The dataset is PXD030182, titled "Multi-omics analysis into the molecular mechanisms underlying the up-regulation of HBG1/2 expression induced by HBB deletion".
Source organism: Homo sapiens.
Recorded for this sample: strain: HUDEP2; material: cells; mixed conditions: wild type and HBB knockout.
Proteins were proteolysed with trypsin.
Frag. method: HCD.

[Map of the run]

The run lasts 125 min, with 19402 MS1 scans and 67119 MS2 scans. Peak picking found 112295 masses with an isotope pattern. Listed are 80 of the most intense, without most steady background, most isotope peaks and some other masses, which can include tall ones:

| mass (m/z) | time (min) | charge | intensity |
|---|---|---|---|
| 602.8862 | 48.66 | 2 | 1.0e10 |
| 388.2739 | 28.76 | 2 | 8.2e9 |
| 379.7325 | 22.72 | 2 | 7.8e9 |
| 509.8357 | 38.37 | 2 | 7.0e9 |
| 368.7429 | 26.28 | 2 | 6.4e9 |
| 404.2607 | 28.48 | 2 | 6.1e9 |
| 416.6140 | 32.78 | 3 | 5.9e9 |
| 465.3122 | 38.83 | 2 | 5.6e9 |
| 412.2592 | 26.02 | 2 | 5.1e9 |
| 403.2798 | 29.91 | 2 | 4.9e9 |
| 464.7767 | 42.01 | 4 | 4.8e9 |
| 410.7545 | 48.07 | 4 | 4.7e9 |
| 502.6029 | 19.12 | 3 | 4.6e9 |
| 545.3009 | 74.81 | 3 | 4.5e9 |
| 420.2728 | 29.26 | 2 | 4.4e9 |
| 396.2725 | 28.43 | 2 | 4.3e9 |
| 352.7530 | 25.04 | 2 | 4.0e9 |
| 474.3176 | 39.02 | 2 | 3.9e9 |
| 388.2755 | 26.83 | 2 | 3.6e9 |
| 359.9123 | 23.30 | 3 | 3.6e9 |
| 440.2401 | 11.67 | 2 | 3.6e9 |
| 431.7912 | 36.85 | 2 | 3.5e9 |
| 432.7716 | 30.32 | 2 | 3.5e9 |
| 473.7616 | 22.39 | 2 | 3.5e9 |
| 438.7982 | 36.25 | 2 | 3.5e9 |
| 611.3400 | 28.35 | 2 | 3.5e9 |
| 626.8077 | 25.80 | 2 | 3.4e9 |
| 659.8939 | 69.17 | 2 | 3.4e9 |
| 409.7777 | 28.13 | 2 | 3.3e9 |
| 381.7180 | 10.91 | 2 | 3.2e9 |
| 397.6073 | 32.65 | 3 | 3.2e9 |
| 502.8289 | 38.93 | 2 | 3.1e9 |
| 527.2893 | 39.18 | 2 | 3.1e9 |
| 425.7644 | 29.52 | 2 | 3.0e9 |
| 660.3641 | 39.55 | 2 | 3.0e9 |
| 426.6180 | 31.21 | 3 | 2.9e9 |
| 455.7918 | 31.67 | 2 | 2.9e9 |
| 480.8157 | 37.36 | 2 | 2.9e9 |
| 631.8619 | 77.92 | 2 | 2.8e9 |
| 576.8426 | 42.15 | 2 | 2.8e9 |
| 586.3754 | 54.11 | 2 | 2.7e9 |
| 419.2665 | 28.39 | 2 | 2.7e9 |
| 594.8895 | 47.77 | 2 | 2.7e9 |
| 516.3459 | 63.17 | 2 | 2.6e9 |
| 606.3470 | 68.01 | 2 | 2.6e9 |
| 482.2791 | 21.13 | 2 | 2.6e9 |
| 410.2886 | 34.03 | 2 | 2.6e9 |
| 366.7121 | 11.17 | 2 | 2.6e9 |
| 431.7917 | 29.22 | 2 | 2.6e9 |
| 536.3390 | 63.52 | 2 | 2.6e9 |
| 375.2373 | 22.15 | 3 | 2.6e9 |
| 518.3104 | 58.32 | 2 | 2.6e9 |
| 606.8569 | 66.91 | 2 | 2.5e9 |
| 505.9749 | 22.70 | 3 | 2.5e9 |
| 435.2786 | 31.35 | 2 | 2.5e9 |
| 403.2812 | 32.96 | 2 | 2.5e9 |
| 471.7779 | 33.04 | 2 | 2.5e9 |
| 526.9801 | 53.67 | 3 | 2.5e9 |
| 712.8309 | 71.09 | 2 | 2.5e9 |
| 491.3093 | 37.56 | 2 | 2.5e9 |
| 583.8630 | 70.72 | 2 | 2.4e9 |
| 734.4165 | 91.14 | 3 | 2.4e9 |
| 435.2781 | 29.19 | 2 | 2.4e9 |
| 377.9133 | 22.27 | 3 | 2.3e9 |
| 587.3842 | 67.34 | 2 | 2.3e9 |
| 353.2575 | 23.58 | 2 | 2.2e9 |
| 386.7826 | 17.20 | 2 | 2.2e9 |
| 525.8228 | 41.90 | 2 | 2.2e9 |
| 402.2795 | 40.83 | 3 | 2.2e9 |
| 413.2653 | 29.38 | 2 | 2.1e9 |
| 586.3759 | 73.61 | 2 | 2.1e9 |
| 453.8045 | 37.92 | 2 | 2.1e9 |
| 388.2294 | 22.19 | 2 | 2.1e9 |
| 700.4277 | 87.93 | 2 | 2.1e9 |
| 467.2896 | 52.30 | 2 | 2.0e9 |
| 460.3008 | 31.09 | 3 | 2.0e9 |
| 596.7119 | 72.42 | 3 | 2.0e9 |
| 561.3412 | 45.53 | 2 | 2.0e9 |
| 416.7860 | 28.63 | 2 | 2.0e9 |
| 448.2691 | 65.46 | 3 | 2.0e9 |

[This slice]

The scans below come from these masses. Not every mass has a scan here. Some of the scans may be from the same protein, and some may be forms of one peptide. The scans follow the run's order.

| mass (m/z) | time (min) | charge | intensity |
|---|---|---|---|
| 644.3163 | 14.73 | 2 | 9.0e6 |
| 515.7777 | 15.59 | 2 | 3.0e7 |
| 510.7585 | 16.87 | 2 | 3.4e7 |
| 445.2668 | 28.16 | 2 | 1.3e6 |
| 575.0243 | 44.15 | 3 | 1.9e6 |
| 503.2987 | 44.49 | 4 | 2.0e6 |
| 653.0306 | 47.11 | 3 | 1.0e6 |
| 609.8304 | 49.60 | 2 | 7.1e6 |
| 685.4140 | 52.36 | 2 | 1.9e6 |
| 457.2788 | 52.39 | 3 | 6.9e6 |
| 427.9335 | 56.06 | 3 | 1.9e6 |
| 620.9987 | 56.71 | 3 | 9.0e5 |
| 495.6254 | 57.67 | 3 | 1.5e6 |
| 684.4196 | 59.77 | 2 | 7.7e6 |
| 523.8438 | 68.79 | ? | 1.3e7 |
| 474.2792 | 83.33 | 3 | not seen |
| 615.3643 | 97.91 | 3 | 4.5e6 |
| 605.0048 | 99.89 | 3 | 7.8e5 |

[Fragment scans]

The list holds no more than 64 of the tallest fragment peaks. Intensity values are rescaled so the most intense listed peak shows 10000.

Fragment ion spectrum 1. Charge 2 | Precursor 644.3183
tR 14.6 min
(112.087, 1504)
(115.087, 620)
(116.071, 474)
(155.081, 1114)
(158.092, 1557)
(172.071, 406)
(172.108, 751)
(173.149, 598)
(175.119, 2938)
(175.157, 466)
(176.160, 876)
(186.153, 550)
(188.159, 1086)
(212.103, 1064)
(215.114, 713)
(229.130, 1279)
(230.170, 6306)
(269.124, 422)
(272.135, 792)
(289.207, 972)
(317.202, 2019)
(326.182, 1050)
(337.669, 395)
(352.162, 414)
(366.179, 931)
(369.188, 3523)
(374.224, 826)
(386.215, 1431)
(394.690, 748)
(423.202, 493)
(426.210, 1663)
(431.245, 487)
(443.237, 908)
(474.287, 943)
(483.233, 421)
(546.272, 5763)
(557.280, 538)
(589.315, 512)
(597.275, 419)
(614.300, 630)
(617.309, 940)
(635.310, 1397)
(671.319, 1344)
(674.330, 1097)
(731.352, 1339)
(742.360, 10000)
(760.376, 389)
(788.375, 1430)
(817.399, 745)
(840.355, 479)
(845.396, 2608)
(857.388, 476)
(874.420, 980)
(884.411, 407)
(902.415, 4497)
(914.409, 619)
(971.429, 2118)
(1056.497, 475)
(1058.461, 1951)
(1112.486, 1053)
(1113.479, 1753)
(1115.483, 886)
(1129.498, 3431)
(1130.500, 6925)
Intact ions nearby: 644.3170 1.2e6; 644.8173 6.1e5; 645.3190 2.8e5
Best candidate: [+229.1629]-SGGDAGGGGGPGGR
Probability: 0.99
Protein: Isoform 2 of NEDD8-conjugating enzyme Ubc12 (UBE2M, P61081-2)
Peak assignments: 175.12 (y1), 386.22 (y4), 443.24 (y5), 557.28 (y7), 614.30 (y8), 671.32 (y9), 742.36 (y10), 857.39 (y11), 914.41 (y12), 971.43 (y13), 317.20 (b1), 374.22 (b2), 431.25 (b3), 546.27 (b4), 617.31 (b5), 674.33 (b6), 731.35 (b7), 788.38 (b8), 845.40 (b9), 902.42 (b10), 1056.50 (b12), 158.09 (y1-NH3), 215.11 (y2-NH3), 272.14 (y3-NH3), 369.19 (y4-NH3), 426.21 (y5-NH3), 483.23 (y6-NH3), 597.28 (y8-NH3), 840.36 (y11-NH3), 884.41 (b10-H2O), 289.21 (a1), 589.32 (a5), 760.38 (a8), 817.40 (a9), 874.42 (a10), 635.31 (p-H2O(2+)), 155.08 (internal GP), 172.07 (internal GGG), 212.10 (internal GGP), 269.12 (internal GGGP), 112.09 (imm. R-NH3), 230.17 (whole tag)

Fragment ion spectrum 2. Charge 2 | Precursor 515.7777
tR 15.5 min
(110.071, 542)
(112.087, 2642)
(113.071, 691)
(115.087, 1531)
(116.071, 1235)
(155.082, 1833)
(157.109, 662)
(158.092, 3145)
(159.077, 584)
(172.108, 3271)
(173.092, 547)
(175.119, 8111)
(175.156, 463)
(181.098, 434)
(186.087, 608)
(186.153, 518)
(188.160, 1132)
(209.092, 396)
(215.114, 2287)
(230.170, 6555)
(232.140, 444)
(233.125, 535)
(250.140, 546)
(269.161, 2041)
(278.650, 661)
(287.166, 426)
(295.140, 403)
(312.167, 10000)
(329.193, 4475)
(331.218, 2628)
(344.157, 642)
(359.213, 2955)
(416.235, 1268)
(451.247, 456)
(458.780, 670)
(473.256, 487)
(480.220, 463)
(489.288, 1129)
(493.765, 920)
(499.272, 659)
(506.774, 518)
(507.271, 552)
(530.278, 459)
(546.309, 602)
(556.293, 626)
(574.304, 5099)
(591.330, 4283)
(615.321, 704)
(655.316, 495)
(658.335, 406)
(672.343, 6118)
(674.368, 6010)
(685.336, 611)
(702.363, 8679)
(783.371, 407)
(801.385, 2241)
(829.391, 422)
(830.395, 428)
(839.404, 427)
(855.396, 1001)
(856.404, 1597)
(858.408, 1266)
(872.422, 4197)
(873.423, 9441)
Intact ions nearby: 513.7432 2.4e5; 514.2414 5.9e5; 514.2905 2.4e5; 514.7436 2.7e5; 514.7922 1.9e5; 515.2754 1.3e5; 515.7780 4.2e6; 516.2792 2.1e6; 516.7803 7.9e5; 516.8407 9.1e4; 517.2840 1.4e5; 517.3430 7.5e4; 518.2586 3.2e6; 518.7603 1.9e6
Best candidate: [+229.1629]-EGTGQPGR
Probability: 0.99
Protein: PHD and RING finger domain-containing protein 1 (PHRF1, Q9P1Y6)
Peak assignments: 175.12 (y1), 232.14 (y2), 329.19 (y3), 615.32 (y6), 672.34 (y7), 359.21 (b1), 416.24 (b2), 574.30 (b4), 702.36 (b5), 157.11 (y1-H2O), 158.09 (y1-NH3), 215.11 (y2-NH3), 312.17 (y3-NH3), 655.32 (y7-NH3), 499.27 (b3-H2O), 556.29 (b4-H2O), 685.34 (b5-NH3), 839.40 (b7-NH3), 331.22 (a1), 489.29 (a3), 546.31 (a4), 674.37 (a5), 506.77 (p-H2O(2+)), 155.08 (internal PG), 159.08 (internal GT), 186.09 (internal GQ), 344.16 (internal GTGQ), 112.09 (imm. R-NH3), 230.17 (whole tag), 507.27 (p-H2O(2+) iso1)

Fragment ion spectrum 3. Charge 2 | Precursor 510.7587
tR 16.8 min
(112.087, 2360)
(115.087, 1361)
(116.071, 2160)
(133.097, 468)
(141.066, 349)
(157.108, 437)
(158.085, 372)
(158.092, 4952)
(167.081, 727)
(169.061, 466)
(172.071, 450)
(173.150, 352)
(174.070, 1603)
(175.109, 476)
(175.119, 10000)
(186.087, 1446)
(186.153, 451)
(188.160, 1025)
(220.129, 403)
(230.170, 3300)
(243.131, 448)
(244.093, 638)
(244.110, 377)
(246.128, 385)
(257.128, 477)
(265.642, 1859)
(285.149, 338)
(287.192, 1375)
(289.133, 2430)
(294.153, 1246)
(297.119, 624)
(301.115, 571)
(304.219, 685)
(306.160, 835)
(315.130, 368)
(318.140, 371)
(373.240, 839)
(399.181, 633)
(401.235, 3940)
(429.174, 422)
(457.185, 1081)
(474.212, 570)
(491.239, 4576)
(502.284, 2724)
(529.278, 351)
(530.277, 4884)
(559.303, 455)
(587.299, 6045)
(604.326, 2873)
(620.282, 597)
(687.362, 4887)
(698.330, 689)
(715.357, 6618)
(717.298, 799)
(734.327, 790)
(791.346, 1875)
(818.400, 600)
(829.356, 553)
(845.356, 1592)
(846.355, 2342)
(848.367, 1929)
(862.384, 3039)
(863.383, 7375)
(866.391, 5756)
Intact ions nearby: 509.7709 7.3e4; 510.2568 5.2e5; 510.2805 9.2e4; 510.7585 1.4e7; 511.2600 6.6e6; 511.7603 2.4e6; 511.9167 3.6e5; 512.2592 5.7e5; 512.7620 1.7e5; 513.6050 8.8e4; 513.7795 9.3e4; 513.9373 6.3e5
Best candidate: [+229.1629]-GNEGQMR
Probability: 0.99
Protein: Rho-associated protein kinase 1 (ROCK1, Q13464)
Peak assignments: 175.12 (y1), 306.16 (y2), 491.24 (y4), 620.28 (y5), 734.33 (y6), 287.19 (b1), 401.24 (b2), 530.28 (b3), 587.30 (b4), 715.36 (b5), 157.11 (y1-H2O), 158.09 (y1-NH3), 289.13 (y2-NH3), 474.21 (y4-NH3), 717.30 (y6-NH3), 698.33 (b5-NH3), 373.24 (a2), 502.28 (a3), 559.30 (a4), 687.36 (a5), 186.09 (internal GQ), 244.09 (internal NE), 297.12 (internal EGQ-H2O), 301.12 (internal NEG), 315.13 (internal EGQ), 429.17 (internal NEGQ), 112.09 (imm. R-NH3), 230.17 (whole tag)

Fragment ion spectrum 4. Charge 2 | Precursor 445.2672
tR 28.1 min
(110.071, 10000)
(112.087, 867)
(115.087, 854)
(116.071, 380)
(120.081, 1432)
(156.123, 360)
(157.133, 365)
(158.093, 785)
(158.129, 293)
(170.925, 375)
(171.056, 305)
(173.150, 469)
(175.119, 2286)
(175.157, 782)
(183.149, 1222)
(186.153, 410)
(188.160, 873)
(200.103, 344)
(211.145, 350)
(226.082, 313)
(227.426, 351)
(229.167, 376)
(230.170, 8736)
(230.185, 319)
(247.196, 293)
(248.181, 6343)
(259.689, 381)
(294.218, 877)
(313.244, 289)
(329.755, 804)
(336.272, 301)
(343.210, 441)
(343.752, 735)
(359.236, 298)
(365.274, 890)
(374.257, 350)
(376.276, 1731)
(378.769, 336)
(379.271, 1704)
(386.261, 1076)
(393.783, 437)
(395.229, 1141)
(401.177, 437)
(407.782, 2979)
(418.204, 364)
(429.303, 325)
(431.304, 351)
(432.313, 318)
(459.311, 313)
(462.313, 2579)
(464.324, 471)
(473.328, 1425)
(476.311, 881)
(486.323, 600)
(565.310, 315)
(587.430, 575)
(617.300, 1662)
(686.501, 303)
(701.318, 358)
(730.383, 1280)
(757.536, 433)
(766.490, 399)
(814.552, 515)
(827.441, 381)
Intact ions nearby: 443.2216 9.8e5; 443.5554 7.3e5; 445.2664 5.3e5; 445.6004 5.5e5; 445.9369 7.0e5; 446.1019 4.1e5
Best candidate: unidentified

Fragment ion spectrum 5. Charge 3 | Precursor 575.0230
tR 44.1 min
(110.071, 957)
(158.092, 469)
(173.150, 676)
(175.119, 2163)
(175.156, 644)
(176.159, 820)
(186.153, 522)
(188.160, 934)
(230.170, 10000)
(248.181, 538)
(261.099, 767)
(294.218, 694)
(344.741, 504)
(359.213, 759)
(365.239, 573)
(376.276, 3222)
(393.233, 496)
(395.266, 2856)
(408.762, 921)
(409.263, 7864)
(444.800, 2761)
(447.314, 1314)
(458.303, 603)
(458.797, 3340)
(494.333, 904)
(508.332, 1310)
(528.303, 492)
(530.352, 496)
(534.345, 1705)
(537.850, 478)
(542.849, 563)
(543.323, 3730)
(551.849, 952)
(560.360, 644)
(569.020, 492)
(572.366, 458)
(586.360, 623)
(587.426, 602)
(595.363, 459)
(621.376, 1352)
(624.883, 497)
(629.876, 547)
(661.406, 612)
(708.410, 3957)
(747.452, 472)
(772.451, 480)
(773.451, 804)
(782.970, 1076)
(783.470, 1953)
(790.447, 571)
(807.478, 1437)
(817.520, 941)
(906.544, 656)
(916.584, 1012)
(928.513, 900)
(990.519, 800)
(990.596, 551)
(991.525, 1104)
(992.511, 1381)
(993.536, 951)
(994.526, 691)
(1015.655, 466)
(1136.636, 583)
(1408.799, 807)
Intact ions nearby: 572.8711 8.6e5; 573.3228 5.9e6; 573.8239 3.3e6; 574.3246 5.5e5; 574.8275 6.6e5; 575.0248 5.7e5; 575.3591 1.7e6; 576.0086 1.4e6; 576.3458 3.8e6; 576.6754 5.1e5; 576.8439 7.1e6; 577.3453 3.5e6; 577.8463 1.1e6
Best candidate: [+229.1629]-K[+229.1629]TEVVSSSAK[+229.1629]
Probability: 0.99
Protein: Deubiquitinating protein VCPIP1 (VCPIP1, Q96JH7)
Peak assignments: 376.28 (y1), 447.31 (y2), 534.35 (y3), 621.38 (y4), 708.41 (y5), 807.48 (y6), 906.54 (y7), 1136.64 (y9), 587.43 (b1), 294.22 (b1(2+)), 344.74 (b2(2+)), 817.52 (b3), 409.26 (b3(2+)), 916.58 (b4), 458.80 (b4(2+)), 1015.66 (b5), 508.33 (b5(2+)), 551.85 (b6(2+)), 595.36 (b7(2+)), 790.45 (y6-NH3), 586.36 (b7-H2O(2+)), 629.88 (b8-H2O(2+)), 569.02 (p-H2O(3+)), 230.17 (whole tag)

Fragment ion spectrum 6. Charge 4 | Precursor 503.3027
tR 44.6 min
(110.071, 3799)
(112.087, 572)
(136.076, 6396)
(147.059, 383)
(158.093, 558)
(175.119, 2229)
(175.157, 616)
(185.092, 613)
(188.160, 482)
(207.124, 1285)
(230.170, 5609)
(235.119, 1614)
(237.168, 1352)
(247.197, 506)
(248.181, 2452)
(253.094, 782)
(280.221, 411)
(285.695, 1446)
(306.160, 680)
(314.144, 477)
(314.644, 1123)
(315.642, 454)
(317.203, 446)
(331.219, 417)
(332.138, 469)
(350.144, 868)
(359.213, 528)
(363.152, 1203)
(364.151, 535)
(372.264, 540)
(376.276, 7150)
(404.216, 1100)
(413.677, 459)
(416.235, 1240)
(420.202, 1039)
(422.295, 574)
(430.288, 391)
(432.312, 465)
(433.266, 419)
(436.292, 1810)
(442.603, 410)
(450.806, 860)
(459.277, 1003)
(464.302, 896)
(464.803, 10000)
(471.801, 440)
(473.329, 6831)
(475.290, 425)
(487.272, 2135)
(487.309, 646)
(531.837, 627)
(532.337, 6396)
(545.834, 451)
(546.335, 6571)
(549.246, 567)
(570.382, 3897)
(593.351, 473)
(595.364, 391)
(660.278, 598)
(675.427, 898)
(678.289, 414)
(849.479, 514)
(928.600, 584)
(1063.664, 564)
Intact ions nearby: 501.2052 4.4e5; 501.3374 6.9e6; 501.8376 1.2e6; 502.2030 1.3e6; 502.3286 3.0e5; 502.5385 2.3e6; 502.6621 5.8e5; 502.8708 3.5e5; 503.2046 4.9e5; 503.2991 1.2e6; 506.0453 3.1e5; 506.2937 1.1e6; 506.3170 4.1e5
Best candidate: [+229.1629]-K[+229.1629]VGQGYPHDPPK[+229.1629]
Probability: 0.90
Protein: Isoform 2 of NEDD8-conjugating enzyme Ubc12 (UBE2M, P61081-2) (or a close relative)
Peak assignments: 376.28 (y1), 473.33 (y2), 237.17 (y2(2+)), 570.38 (y3), 285.70 (y3(2+)), 372.26 (b3(2+)), 436.29 (b4(2+)), 928.60 (b5), 464.80 (b5(2+)), 546.34 (b6(2+)), 207.12 (internal PH-CO), 235.12 (internal PH), 253.09 (internal HD), 350.14 (internal PHD), 110.07 (imm. H), 136.08 (imm. Y), 230.17 (whole tag)

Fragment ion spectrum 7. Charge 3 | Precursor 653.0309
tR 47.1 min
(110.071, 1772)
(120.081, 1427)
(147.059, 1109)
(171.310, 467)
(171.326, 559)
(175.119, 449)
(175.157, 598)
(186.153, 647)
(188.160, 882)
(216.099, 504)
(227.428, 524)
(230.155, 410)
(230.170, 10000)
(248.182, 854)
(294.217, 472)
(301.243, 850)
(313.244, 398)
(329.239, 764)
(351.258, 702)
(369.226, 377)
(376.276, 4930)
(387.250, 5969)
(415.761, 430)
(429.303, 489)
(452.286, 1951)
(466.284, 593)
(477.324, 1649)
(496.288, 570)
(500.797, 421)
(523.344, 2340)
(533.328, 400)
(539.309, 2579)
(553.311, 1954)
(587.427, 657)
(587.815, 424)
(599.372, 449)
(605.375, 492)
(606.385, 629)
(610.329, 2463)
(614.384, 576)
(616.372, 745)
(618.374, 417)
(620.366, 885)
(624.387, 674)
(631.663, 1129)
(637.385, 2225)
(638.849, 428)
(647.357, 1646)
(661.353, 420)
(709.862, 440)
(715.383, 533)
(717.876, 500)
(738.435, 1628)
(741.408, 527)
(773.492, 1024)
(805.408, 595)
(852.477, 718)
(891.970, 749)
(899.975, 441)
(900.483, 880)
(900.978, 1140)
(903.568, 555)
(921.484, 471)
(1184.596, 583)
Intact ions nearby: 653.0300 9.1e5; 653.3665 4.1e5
Best candidate: [+229.1629]-K[+229.1629]ADGTC[+71.0371]NTNFK[+229.1629]
Probability: 0.90
Protein: Inositol-trisphosphate 3-kinase C (ITPKC, Q96DU7)
Peak assignments: 376.28 (y1), 523.34 (y2), 637.39 (y3), 738.44 (y4), 852.48 (y5), 1184.60 (y8), 587.43 (b1), 294.22 (b1(2+)), 773.49 (b3), 387.25 (b3(2+)), 415.76 (b4(2+)), 466.28 (b5(2+)), 553.31 (b6(2+)), 610.33 (b7(2+)), 717.88 (b9(2+)), 620.37 (y3-NH3), 647.36 (p-NH3(3+)), 216.10 (internal NT), 120.08 (imm. F), 230.17 (whole tag)

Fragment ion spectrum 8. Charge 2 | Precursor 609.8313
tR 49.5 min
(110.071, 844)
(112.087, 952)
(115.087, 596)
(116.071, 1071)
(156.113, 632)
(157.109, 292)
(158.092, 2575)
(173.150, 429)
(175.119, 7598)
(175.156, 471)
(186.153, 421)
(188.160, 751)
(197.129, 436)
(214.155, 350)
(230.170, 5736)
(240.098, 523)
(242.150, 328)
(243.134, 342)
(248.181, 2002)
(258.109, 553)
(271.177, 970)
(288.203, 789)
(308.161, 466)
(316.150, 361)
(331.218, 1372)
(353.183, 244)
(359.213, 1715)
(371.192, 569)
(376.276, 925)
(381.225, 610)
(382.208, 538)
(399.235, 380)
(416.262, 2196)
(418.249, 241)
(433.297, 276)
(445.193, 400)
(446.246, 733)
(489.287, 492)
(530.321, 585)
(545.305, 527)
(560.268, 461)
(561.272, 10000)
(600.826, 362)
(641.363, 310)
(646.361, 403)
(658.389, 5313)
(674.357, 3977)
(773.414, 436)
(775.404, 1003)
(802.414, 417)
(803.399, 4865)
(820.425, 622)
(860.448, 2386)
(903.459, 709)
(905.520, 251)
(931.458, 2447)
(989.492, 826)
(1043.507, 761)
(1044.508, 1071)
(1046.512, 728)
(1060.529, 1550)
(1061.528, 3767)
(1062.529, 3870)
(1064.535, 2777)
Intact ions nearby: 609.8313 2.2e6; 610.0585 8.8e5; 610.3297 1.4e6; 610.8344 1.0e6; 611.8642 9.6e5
Best candidate: [+229.1629]-ESDIEQLR
Probability: 0.99
Protein: Rho-associated protein kinase 1 (ROCK1, Q13464)
Peak assignments: 175.12 (y1), 288.20 (y2), 416.26 (y3), 545.31 (y4), 658.39 (y5), 773.41 (y6), 860.45 (y7), 359.21 (b1), 446.25 (b2), 561.27 (b3), 674.36 (b4), 803.40 (b5), 931.46 (b6), 157.11 (y1-H2O), 158.09 (y1-NH3), 271.18 (y2-NH3), 399.24 (y3-NH3), 641.36 (y5-NH3), 331.22 (a1), 418.25 (a2), 646.36 (a4), 775.40 (a5), 903.46 (a6), 600.83 (p-H2O(2+)), 214.16 (internal QL-CO), 240.10 (internal EQ-H2O), 242.15 (internal QL), 243.13 (internal IE), 258.11 (internal EQ), 316.15 (internal SDI), 353.18 (internal IEQ-H2O), 371.19 (internal IEQ), 445.19 (internal SDIE), 112.09 (imm. R-NH3), 230.17 (whole tag)

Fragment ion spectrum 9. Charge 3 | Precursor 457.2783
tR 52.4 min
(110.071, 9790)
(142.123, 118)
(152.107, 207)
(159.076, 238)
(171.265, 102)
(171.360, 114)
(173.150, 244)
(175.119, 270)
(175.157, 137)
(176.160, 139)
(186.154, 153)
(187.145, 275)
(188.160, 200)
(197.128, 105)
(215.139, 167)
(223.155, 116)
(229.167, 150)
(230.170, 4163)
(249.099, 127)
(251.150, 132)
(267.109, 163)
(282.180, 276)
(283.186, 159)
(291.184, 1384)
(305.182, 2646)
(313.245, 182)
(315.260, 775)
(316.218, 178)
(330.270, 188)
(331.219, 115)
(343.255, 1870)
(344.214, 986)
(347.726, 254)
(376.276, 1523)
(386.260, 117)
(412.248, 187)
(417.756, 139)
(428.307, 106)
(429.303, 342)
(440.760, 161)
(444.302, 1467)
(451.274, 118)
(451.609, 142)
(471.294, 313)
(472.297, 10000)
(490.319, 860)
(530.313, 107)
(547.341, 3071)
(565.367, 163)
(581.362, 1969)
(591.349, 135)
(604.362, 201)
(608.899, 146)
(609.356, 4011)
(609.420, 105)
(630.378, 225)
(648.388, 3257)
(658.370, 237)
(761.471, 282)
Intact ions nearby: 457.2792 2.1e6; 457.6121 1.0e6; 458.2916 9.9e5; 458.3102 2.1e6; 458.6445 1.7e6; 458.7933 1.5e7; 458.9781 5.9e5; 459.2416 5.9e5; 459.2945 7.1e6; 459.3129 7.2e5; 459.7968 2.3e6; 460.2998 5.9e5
Best candidate: [+229.1629]-LEHLTGNK[+229.1629]
Probability: 0.99
Protein: Rho-associated protein kinase 1 (ROCK1, Q13464)
Peak assignments: 376.28 (y1), 490.32 (y2), 547.34 (y3), 648.39 (y4), 761.47 (y5), 343.26 (b1), 472.30 (b2), 609.36 (b3), 305.18 (b3(2+)), 412.25 (b5(2+)), 440.76 (b6(2+)), 530.31 (y3-NH3), 630.38 (y4-H2O), 591.35 (b3-H2O), 315.26 (a1), 444.30 (a2), 581.36 (a3), 451.27 (p-H2O(3+)), 159.08 (internal TG), 187.15 (internal LT-CO), 197.13 (internal LT-H2O), 215.14 (internal LT), 223.16 (internal HL-CO), 249.10 (internal EH-H2O), 251.15 (internal HL), 267.11 (internal EH), 110.07 (imm. H), 230.17 (whole tag), 451.61 (p-H2O(3+) iso1)

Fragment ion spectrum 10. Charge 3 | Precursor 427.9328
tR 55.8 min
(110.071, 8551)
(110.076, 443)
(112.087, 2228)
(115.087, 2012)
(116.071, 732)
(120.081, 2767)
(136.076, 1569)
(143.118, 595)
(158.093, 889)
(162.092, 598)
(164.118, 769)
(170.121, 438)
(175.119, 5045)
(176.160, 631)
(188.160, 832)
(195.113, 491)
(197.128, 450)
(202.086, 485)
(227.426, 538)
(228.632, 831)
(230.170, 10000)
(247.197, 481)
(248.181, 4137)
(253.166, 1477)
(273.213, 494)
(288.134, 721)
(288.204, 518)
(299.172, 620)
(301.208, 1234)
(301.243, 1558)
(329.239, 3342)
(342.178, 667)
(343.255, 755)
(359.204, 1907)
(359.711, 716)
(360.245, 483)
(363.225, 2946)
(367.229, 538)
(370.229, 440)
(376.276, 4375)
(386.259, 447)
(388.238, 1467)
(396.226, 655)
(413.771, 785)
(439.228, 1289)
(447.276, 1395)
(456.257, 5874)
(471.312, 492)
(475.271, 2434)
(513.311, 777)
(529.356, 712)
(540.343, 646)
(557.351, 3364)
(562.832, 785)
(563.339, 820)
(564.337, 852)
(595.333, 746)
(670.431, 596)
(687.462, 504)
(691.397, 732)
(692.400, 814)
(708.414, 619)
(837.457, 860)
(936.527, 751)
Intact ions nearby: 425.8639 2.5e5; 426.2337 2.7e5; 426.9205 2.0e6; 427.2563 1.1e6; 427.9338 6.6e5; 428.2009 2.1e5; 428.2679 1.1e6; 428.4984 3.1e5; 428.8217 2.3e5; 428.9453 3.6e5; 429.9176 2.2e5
Best candidate: [+229.1629]-VVELRPPSR
Probability: 0.99
Protein: PHD and RING finger domain-containing protein 1 (PHRF1, Q9P1Y6)
Peak assignments: 175.12 (y1), 359.20 (y3), 456.26 (y4), 228.63 (y4(2+)), 363.23 (y6(2+)), 329.24 (b1), 557.35 (b3), 670.43 (b4), 413.77 (b5(2+)), 158.09 (y1-NH3), 342.18 (y3-NH3), 439.23 (y4-NH3), 595.33 (y5-NH3), 708.41 (y6-NH3), 837.46 (y7-NH3), 936.53 (y8-NH3), 301.24 (a1), 529.36 (a3), 112.09 (imm. R-NH3), 230.17 (whole tag)

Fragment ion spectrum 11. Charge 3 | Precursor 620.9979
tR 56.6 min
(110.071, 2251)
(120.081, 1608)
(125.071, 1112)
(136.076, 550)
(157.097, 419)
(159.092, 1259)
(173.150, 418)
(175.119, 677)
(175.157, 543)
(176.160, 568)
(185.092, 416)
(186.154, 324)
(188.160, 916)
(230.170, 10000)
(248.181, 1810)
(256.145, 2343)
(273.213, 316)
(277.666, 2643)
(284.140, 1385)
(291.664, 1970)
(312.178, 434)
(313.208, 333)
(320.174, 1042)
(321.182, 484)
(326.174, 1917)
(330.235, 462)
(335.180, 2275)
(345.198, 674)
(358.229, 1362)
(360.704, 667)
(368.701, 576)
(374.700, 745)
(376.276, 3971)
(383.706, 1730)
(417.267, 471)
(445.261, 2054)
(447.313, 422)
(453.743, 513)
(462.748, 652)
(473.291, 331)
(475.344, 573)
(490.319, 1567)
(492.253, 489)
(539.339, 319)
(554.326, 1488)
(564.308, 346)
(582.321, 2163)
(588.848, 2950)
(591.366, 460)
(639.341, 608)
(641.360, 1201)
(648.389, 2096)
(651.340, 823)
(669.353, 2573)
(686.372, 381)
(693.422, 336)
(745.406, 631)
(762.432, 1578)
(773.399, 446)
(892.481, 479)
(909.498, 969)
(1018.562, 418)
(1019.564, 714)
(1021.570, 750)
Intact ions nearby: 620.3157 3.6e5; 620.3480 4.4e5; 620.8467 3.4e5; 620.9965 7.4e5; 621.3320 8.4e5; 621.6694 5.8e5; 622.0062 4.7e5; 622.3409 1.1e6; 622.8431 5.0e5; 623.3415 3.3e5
Best candidate: [+229.1629]-QSHSPWFNGTNK[+229.1629]
Probability: 0.99
Protein: PHD and RING finger domain-containing protein 1 (PHRF1, Q9P1Y6)
Peak assignments: 376.28 (y1), 490.32 (y2), 591.37 (y3), 648.39 (y4), 762.43 (y5), 909.50 (y6), 358.23 (b1), 445.26 (b2), 582.32 (b3), 291.66 (b3(2+)), 669.35 (b4), 335.18 (b4(2+)), 383.71 (b5(2+)), 473.29 (y2-NH3), 745.41 (y5-NH3), 892.48 (y6-NH3), 564.31 (b3-H2O), 651.34 (b4-H2O), 326.17 (b4-H2O(2+)), 374.70 (b5-H2O(2+)), 330.24 (a1), 417.27 (a2), 554.33 (a3), 641.36 (a4), 157.10 (internal SP-CO), 185.09 (internal SP), 256.15 (internal PW-CO), 284.14 (internal PW), 110.07 (imm. H), 120.08 (imm. F), 159.09 (imm. W), 230.17 (whole tag)

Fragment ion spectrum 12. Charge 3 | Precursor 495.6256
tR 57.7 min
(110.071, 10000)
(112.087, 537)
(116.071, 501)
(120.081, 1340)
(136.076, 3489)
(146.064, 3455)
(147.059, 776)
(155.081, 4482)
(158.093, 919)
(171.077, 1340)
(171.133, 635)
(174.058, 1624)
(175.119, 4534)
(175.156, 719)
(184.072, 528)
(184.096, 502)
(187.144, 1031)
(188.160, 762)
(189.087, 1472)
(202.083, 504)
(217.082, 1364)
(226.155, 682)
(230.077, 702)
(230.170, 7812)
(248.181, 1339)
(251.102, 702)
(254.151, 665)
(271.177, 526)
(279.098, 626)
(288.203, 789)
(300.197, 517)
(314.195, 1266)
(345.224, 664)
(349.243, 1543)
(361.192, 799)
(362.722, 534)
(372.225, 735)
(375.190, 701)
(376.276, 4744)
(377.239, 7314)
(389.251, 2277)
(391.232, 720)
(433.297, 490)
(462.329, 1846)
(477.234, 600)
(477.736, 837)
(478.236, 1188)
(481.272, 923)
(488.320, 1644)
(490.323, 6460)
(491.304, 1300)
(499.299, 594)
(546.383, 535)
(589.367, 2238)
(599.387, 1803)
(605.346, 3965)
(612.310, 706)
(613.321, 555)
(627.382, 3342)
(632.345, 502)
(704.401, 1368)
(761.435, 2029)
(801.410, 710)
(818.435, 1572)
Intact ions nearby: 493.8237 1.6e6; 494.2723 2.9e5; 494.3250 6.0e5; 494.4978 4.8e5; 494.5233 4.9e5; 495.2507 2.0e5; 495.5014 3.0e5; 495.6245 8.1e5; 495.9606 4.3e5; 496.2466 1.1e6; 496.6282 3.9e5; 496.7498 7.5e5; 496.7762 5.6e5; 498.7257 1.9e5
Best candidate: [+229.1629]-FIHPGVNDK[+229.1629]
Probability: 0.99
Protein: Zinc finger CCCH domain-containing protein 18 (ZC3H18, Q86VM9)
Peak assignments: 376.28 (y1), 491.30 (y2), 605.35 (y3), 761.44 (y5), 377.24 (b1), 490.32 (b2), 627.38 (b3), 314.20 (b3(2+)), 362.72 (b4(2+)), 391.23 (b5(2+)), 349.24 (a1), 462.33 (a2), 599.39 (a3), 155.08 (internal PG), 202.08 (internal ND-CO), 230.08 (internal ND), 254.15 (internal PGV), 110.07 (imm. H), 120.08 (imm. F), 230.17 (whole tag)

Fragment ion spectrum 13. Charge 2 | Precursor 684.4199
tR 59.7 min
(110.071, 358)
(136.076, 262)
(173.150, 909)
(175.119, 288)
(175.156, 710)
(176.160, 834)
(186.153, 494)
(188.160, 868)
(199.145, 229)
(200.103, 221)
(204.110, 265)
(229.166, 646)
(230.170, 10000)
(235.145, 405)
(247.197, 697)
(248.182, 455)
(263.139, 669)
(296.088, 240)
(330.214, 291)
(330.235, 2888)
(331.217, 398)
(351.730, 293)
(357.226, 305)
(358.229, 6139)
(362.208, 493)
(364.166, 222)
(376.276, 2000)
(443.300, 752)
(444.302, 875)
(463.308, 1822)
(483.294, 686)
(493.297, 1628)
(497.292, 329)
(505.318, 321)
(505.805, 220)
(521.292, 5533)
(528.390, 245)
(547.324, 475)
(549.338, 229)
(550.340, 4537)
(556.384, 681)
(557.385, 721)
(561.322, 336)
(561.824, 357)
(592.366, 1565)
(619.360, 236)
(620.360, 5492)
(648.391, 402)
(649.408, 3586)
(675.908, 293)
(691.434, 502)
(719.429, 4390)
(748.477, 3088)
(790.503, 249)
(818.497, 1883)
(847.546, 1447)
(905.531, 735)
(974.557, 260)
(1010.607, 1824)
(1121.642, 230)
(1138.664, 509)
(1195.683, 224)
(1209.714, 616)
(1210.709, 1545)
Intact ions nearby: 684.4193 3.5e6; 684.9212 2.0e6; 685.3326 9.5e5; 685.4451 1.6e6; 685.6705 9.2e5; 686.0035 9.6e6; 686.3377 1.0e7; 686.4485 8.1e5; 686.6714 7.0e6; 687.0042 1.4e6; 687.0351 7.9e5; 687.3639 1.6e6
Best candidate: [+229.1629]-QYVVVSSK[+229.1629]
Probability: 0.99
Protein: Rho-associated protein kinase 1 (ROCK1, Q13464)
Peak assignments: 376.28 (y1), 463.31 (y2), 550.34 (y3), 649.41 (y4), 748.48 (y5), 847.55 (y6), 1010.61 (y7), 505.81 (y7(2+)), 358.23 (b1), 521.29 (b2), 620.36 (b3), 719.43 (b4), 818.50 (b5), 905.53 (b6), 497.29 (y7-NH3(2+)), 974.56 (b7-H2O), 330.24 (a1), 493.30 (a2), 592.37 (a3), 691.43 (a4), 790.50 (a5), 675.91 (p-NH3(2+)), 199.15 (internal VV), 235.15 (internal YV-CO), 263.14 (internal YV), 362.21 (internal YVV), 136.08 (imm. Y), 230.17 (whole tag)

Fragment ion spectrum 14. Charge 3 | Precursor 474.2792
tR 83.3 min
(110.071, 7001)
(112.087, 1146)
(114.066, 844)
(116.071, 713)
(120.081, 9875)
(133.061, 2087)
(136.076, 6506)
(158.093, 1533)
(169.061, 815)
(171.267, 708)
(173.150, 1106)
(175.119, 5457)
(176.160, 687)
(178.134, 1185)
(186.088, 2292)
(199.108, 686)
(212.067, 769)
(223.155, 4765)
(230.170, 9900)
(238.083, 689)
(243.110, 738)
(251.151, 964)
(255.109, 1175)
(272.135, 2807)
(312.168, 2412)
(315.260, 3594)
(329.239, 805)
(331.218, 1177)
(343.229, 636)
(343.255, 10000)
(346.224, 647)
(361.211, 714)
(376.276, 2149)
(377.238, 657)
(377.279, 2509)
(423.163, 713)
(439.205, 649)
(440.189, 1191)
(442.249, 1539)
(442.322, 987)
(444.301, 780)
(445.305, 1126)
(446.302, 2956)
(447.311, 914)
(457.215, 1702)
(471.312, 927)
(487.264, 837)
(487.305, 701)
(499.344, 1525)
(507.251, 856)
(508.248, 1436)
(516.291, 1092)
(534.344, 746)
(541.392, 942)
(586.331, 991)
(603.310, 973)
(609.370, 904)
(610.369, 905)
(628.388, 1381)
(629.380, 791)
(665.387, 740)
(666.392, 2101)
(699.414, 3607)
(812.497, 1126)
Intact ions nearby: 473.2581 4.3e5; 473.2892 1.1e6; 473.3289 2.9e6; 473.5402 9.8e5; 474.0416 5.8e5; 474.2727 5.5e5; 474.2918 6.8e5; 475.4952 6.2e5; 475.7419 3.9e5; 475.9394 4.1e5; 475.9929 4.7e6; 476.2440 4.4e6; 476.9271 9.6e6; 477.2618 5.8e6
Best candidate: unassigned

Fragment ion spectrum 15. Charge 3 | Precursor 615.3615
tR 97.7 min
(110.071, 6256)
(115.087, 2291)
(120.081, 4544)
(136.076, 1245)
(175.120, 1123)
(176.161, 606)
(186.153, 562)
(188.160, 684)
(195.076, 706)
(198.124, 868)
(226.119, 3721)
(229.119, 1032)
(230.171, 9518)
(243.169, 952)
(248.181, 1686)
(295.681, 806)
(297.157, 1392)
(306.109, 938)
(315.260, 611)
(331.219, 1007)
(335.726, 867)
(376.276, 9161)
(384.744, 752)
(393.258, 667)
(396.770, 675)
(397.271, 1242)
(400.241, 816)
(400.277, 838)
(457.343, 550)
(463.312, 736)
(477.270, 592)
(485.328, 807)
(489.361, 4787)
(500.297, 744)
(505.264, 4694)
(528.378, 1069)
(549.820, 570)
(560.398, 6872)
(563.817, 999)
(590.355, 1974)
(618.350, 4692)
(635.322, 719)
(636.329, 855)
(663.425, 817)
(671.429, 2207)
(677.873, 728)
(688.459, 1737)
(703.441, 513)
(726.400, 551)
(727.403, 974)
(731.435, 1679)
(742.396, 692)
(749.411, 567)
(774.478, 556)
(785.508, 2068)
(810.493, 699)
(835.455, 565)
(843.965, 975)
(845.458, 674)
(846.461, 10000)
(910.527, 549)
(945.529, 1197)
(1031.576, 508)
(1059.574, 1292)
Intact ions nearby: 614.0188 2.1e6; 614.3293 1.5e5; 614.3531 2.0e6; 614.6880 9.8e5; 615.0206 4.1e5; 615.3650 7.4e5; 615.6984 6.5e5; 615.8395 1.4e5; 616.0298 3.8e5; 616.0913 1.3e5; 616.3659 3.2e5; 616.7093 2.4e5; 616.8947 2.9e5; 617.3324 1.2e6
Best candidate: [+229.1629]-TC[+71.0371]ILDVNPQALK[+229.1629]
Probability: 0.90
Protein: Protein PALS2 (PALS2, Q9NZW5)
Peak assignments: 376.28 (y1), 489.36 (y2), 560.40 (y3), 688.46 (y4), 785.51 (y5), 393.26 (y5(2+)), 331.22 (b1), 505.26 (b2), 618.35 (b3), 731.44 (b4), 846.46 (b5), 945.53 (b6), 1059.57 (b7), 671.43 (y4-NH3), 384.74 (y5-NH3(2+)), 477.27 (a2), 590.36 (a3), 703.44 (a4), 1031.58 (a7), 198.12 (internal PQ-CO), 226.12 (internal PQ), 229.12 (internal LD), 297.16 (internal PQA), 230.17 (whole tag)

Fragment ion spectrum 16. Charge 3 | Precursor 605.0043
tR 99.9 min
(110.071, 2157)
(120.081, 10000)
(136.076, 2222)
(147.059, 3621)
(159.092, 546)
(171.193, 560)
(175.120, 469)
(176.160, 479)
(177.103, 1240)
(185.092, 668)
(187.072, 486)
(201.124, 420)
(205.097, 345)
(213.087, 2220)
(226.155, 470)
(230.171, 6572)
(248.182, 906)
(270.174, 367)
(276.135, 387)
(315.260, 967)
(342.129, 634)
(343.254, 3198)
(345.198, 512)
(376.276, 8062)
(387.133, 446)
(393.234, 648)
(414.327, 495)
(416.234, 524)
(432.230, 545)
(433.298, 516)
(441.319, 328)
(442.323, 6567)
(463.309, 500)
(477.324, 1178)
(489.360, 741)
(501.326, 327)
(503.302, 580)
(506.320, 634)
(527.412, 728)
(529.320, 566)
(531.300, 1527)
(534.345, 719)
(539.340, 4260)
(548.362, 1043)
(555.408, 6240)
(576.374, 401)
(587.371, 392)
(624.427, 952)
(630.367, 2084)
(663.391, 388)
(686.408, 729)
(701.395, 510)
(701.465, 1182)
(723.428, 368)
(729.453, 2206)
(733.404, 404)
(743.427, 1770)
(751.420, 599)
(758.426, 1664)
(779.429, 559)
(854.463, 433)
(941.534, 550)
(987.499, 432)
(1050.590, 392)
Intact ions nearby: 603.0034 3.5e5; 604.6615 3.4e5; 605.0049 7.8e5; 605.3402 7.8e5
Best candidate: [+229.1629]-LVIC[+71.0371]PDEGFYK[+229.1629]
Probability: 0.90
Protein: Isoform 2 of NEDD8-conjugating enzyme Ubc12 (UBE2M, P61081-2) (or a close relative)
Peak assignments: 376.28 (y1), 539.34 (y2), 270.17 (y2(2+)), 686.41 (y3), 743.43 (y4), 987.50 (y6), 343.25 (b1), 442.32 (b2), 555.41 (b3), 729.45 (b4), 941.53 (b6), 854.46 (y5-H2O), 315.26 (a1), 414.33 (a2), 527.41 (a3), 177.10 (internal GF-CO), 185.09 (internal PD-CO), 187.07 (internal EG), 205.10 (internal GF), 213.09 (internal PD), 342.13 (internal PDE), 387.13 (internal C[+71.0371]PD), 120.08 (imm. F), 136.08 (imm. Y), 230.17 (whole tag)

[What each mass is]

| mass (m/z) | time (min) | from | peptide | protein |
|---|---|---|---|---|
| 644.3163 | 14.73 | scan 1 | [+229.1629]-SGGDAGGGGGPGGR | UBE2M |
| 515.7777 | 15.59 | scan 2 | [+229.1629]-EGTGQPGR | PHRF1 |
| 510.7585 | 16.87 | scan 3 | [+229.1629]-GNEGQMR | ROCK1 |
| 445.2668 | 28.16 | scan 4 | no label | - |
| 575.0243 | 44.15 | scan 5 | [+229.1629]-K[+229.1629]TEVVSSSAK[+229.1629] | VCPIP1 |
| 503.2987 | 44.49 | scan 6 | [+229.1629]-K[+229.1629]VGQGYPHDPPK[+229.1629] | UBE2M (or a close relative) |
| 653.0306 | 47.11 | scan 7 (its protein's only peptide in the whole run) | [+229.1629]-K[+229.1629]ADGTC[+71.0371]NTNFK[+229.1629] | ITPKC (rests on one peptide) |
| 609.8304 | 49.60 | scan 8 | [+229.1629]-ESDIEQLR | ROCK1 |
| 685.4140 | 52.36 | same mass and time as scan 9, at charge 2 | [+229.1629]-LEHLTGNK[+229.1629] | ROCK1 |
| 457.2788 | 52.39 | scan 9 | [+229.1629]-LEHLTGNK[+229.1629] | ROCK1 |
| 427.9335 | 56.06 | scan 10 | [+229.1629]-VVELRPPSR | PHRF1 |
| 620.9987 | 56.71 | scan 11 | [+229.1629]-QSHSPWFNGTNK[+229.1629] | PHRF1 |
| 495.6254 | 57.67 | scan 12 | [+229.1629]-FIHPGVNDK[+229.1629] | ZC3H18 |
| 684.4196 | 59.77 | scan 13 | [+229.1629]-QYVVVSSK[+229.1629] | ROCK1 |
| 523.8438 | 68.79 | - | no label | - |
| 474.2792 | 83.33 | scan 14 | no label | - |
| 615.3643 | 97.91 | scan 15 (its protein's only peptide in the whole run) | [+229.1629]-TC[+71.0371]ILDVNPQALK[+229.1629] | PALS2 (rests on one peptide) |
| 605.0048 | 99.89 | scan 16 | [+229.1629]-LVIC[+71.0371]PDEGFYK[+229.1629] | UBE2M (or a close relative) |

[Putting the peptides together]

- Scans 1, 6 and 16: 3 peptides of Isoform 2 of NEDD8-conjugating enzyme Ubc12 (UBE2M, P61081-2). These scans cover residues 15-28, 105-115 and 124-135 of its 226 residues. 2 of the peptides could also come from a close relative.
- Scans 2, 10 and 11: 3 peptides of PHD and RING finger domain-containing protein 1 (PHRF1, Q9P1Y6). These scans cover residues 626-637, 718-725 and 984-992 of its 1649 residues.
- Scans 3, 8, 9 and 13: 4 peptides of Rho-associated protein kinase 1 (ROCK1, Q13464). These scans cover residues 755-762, 834-840, 1084-1091 and 1141-1148 of its 1354 residues.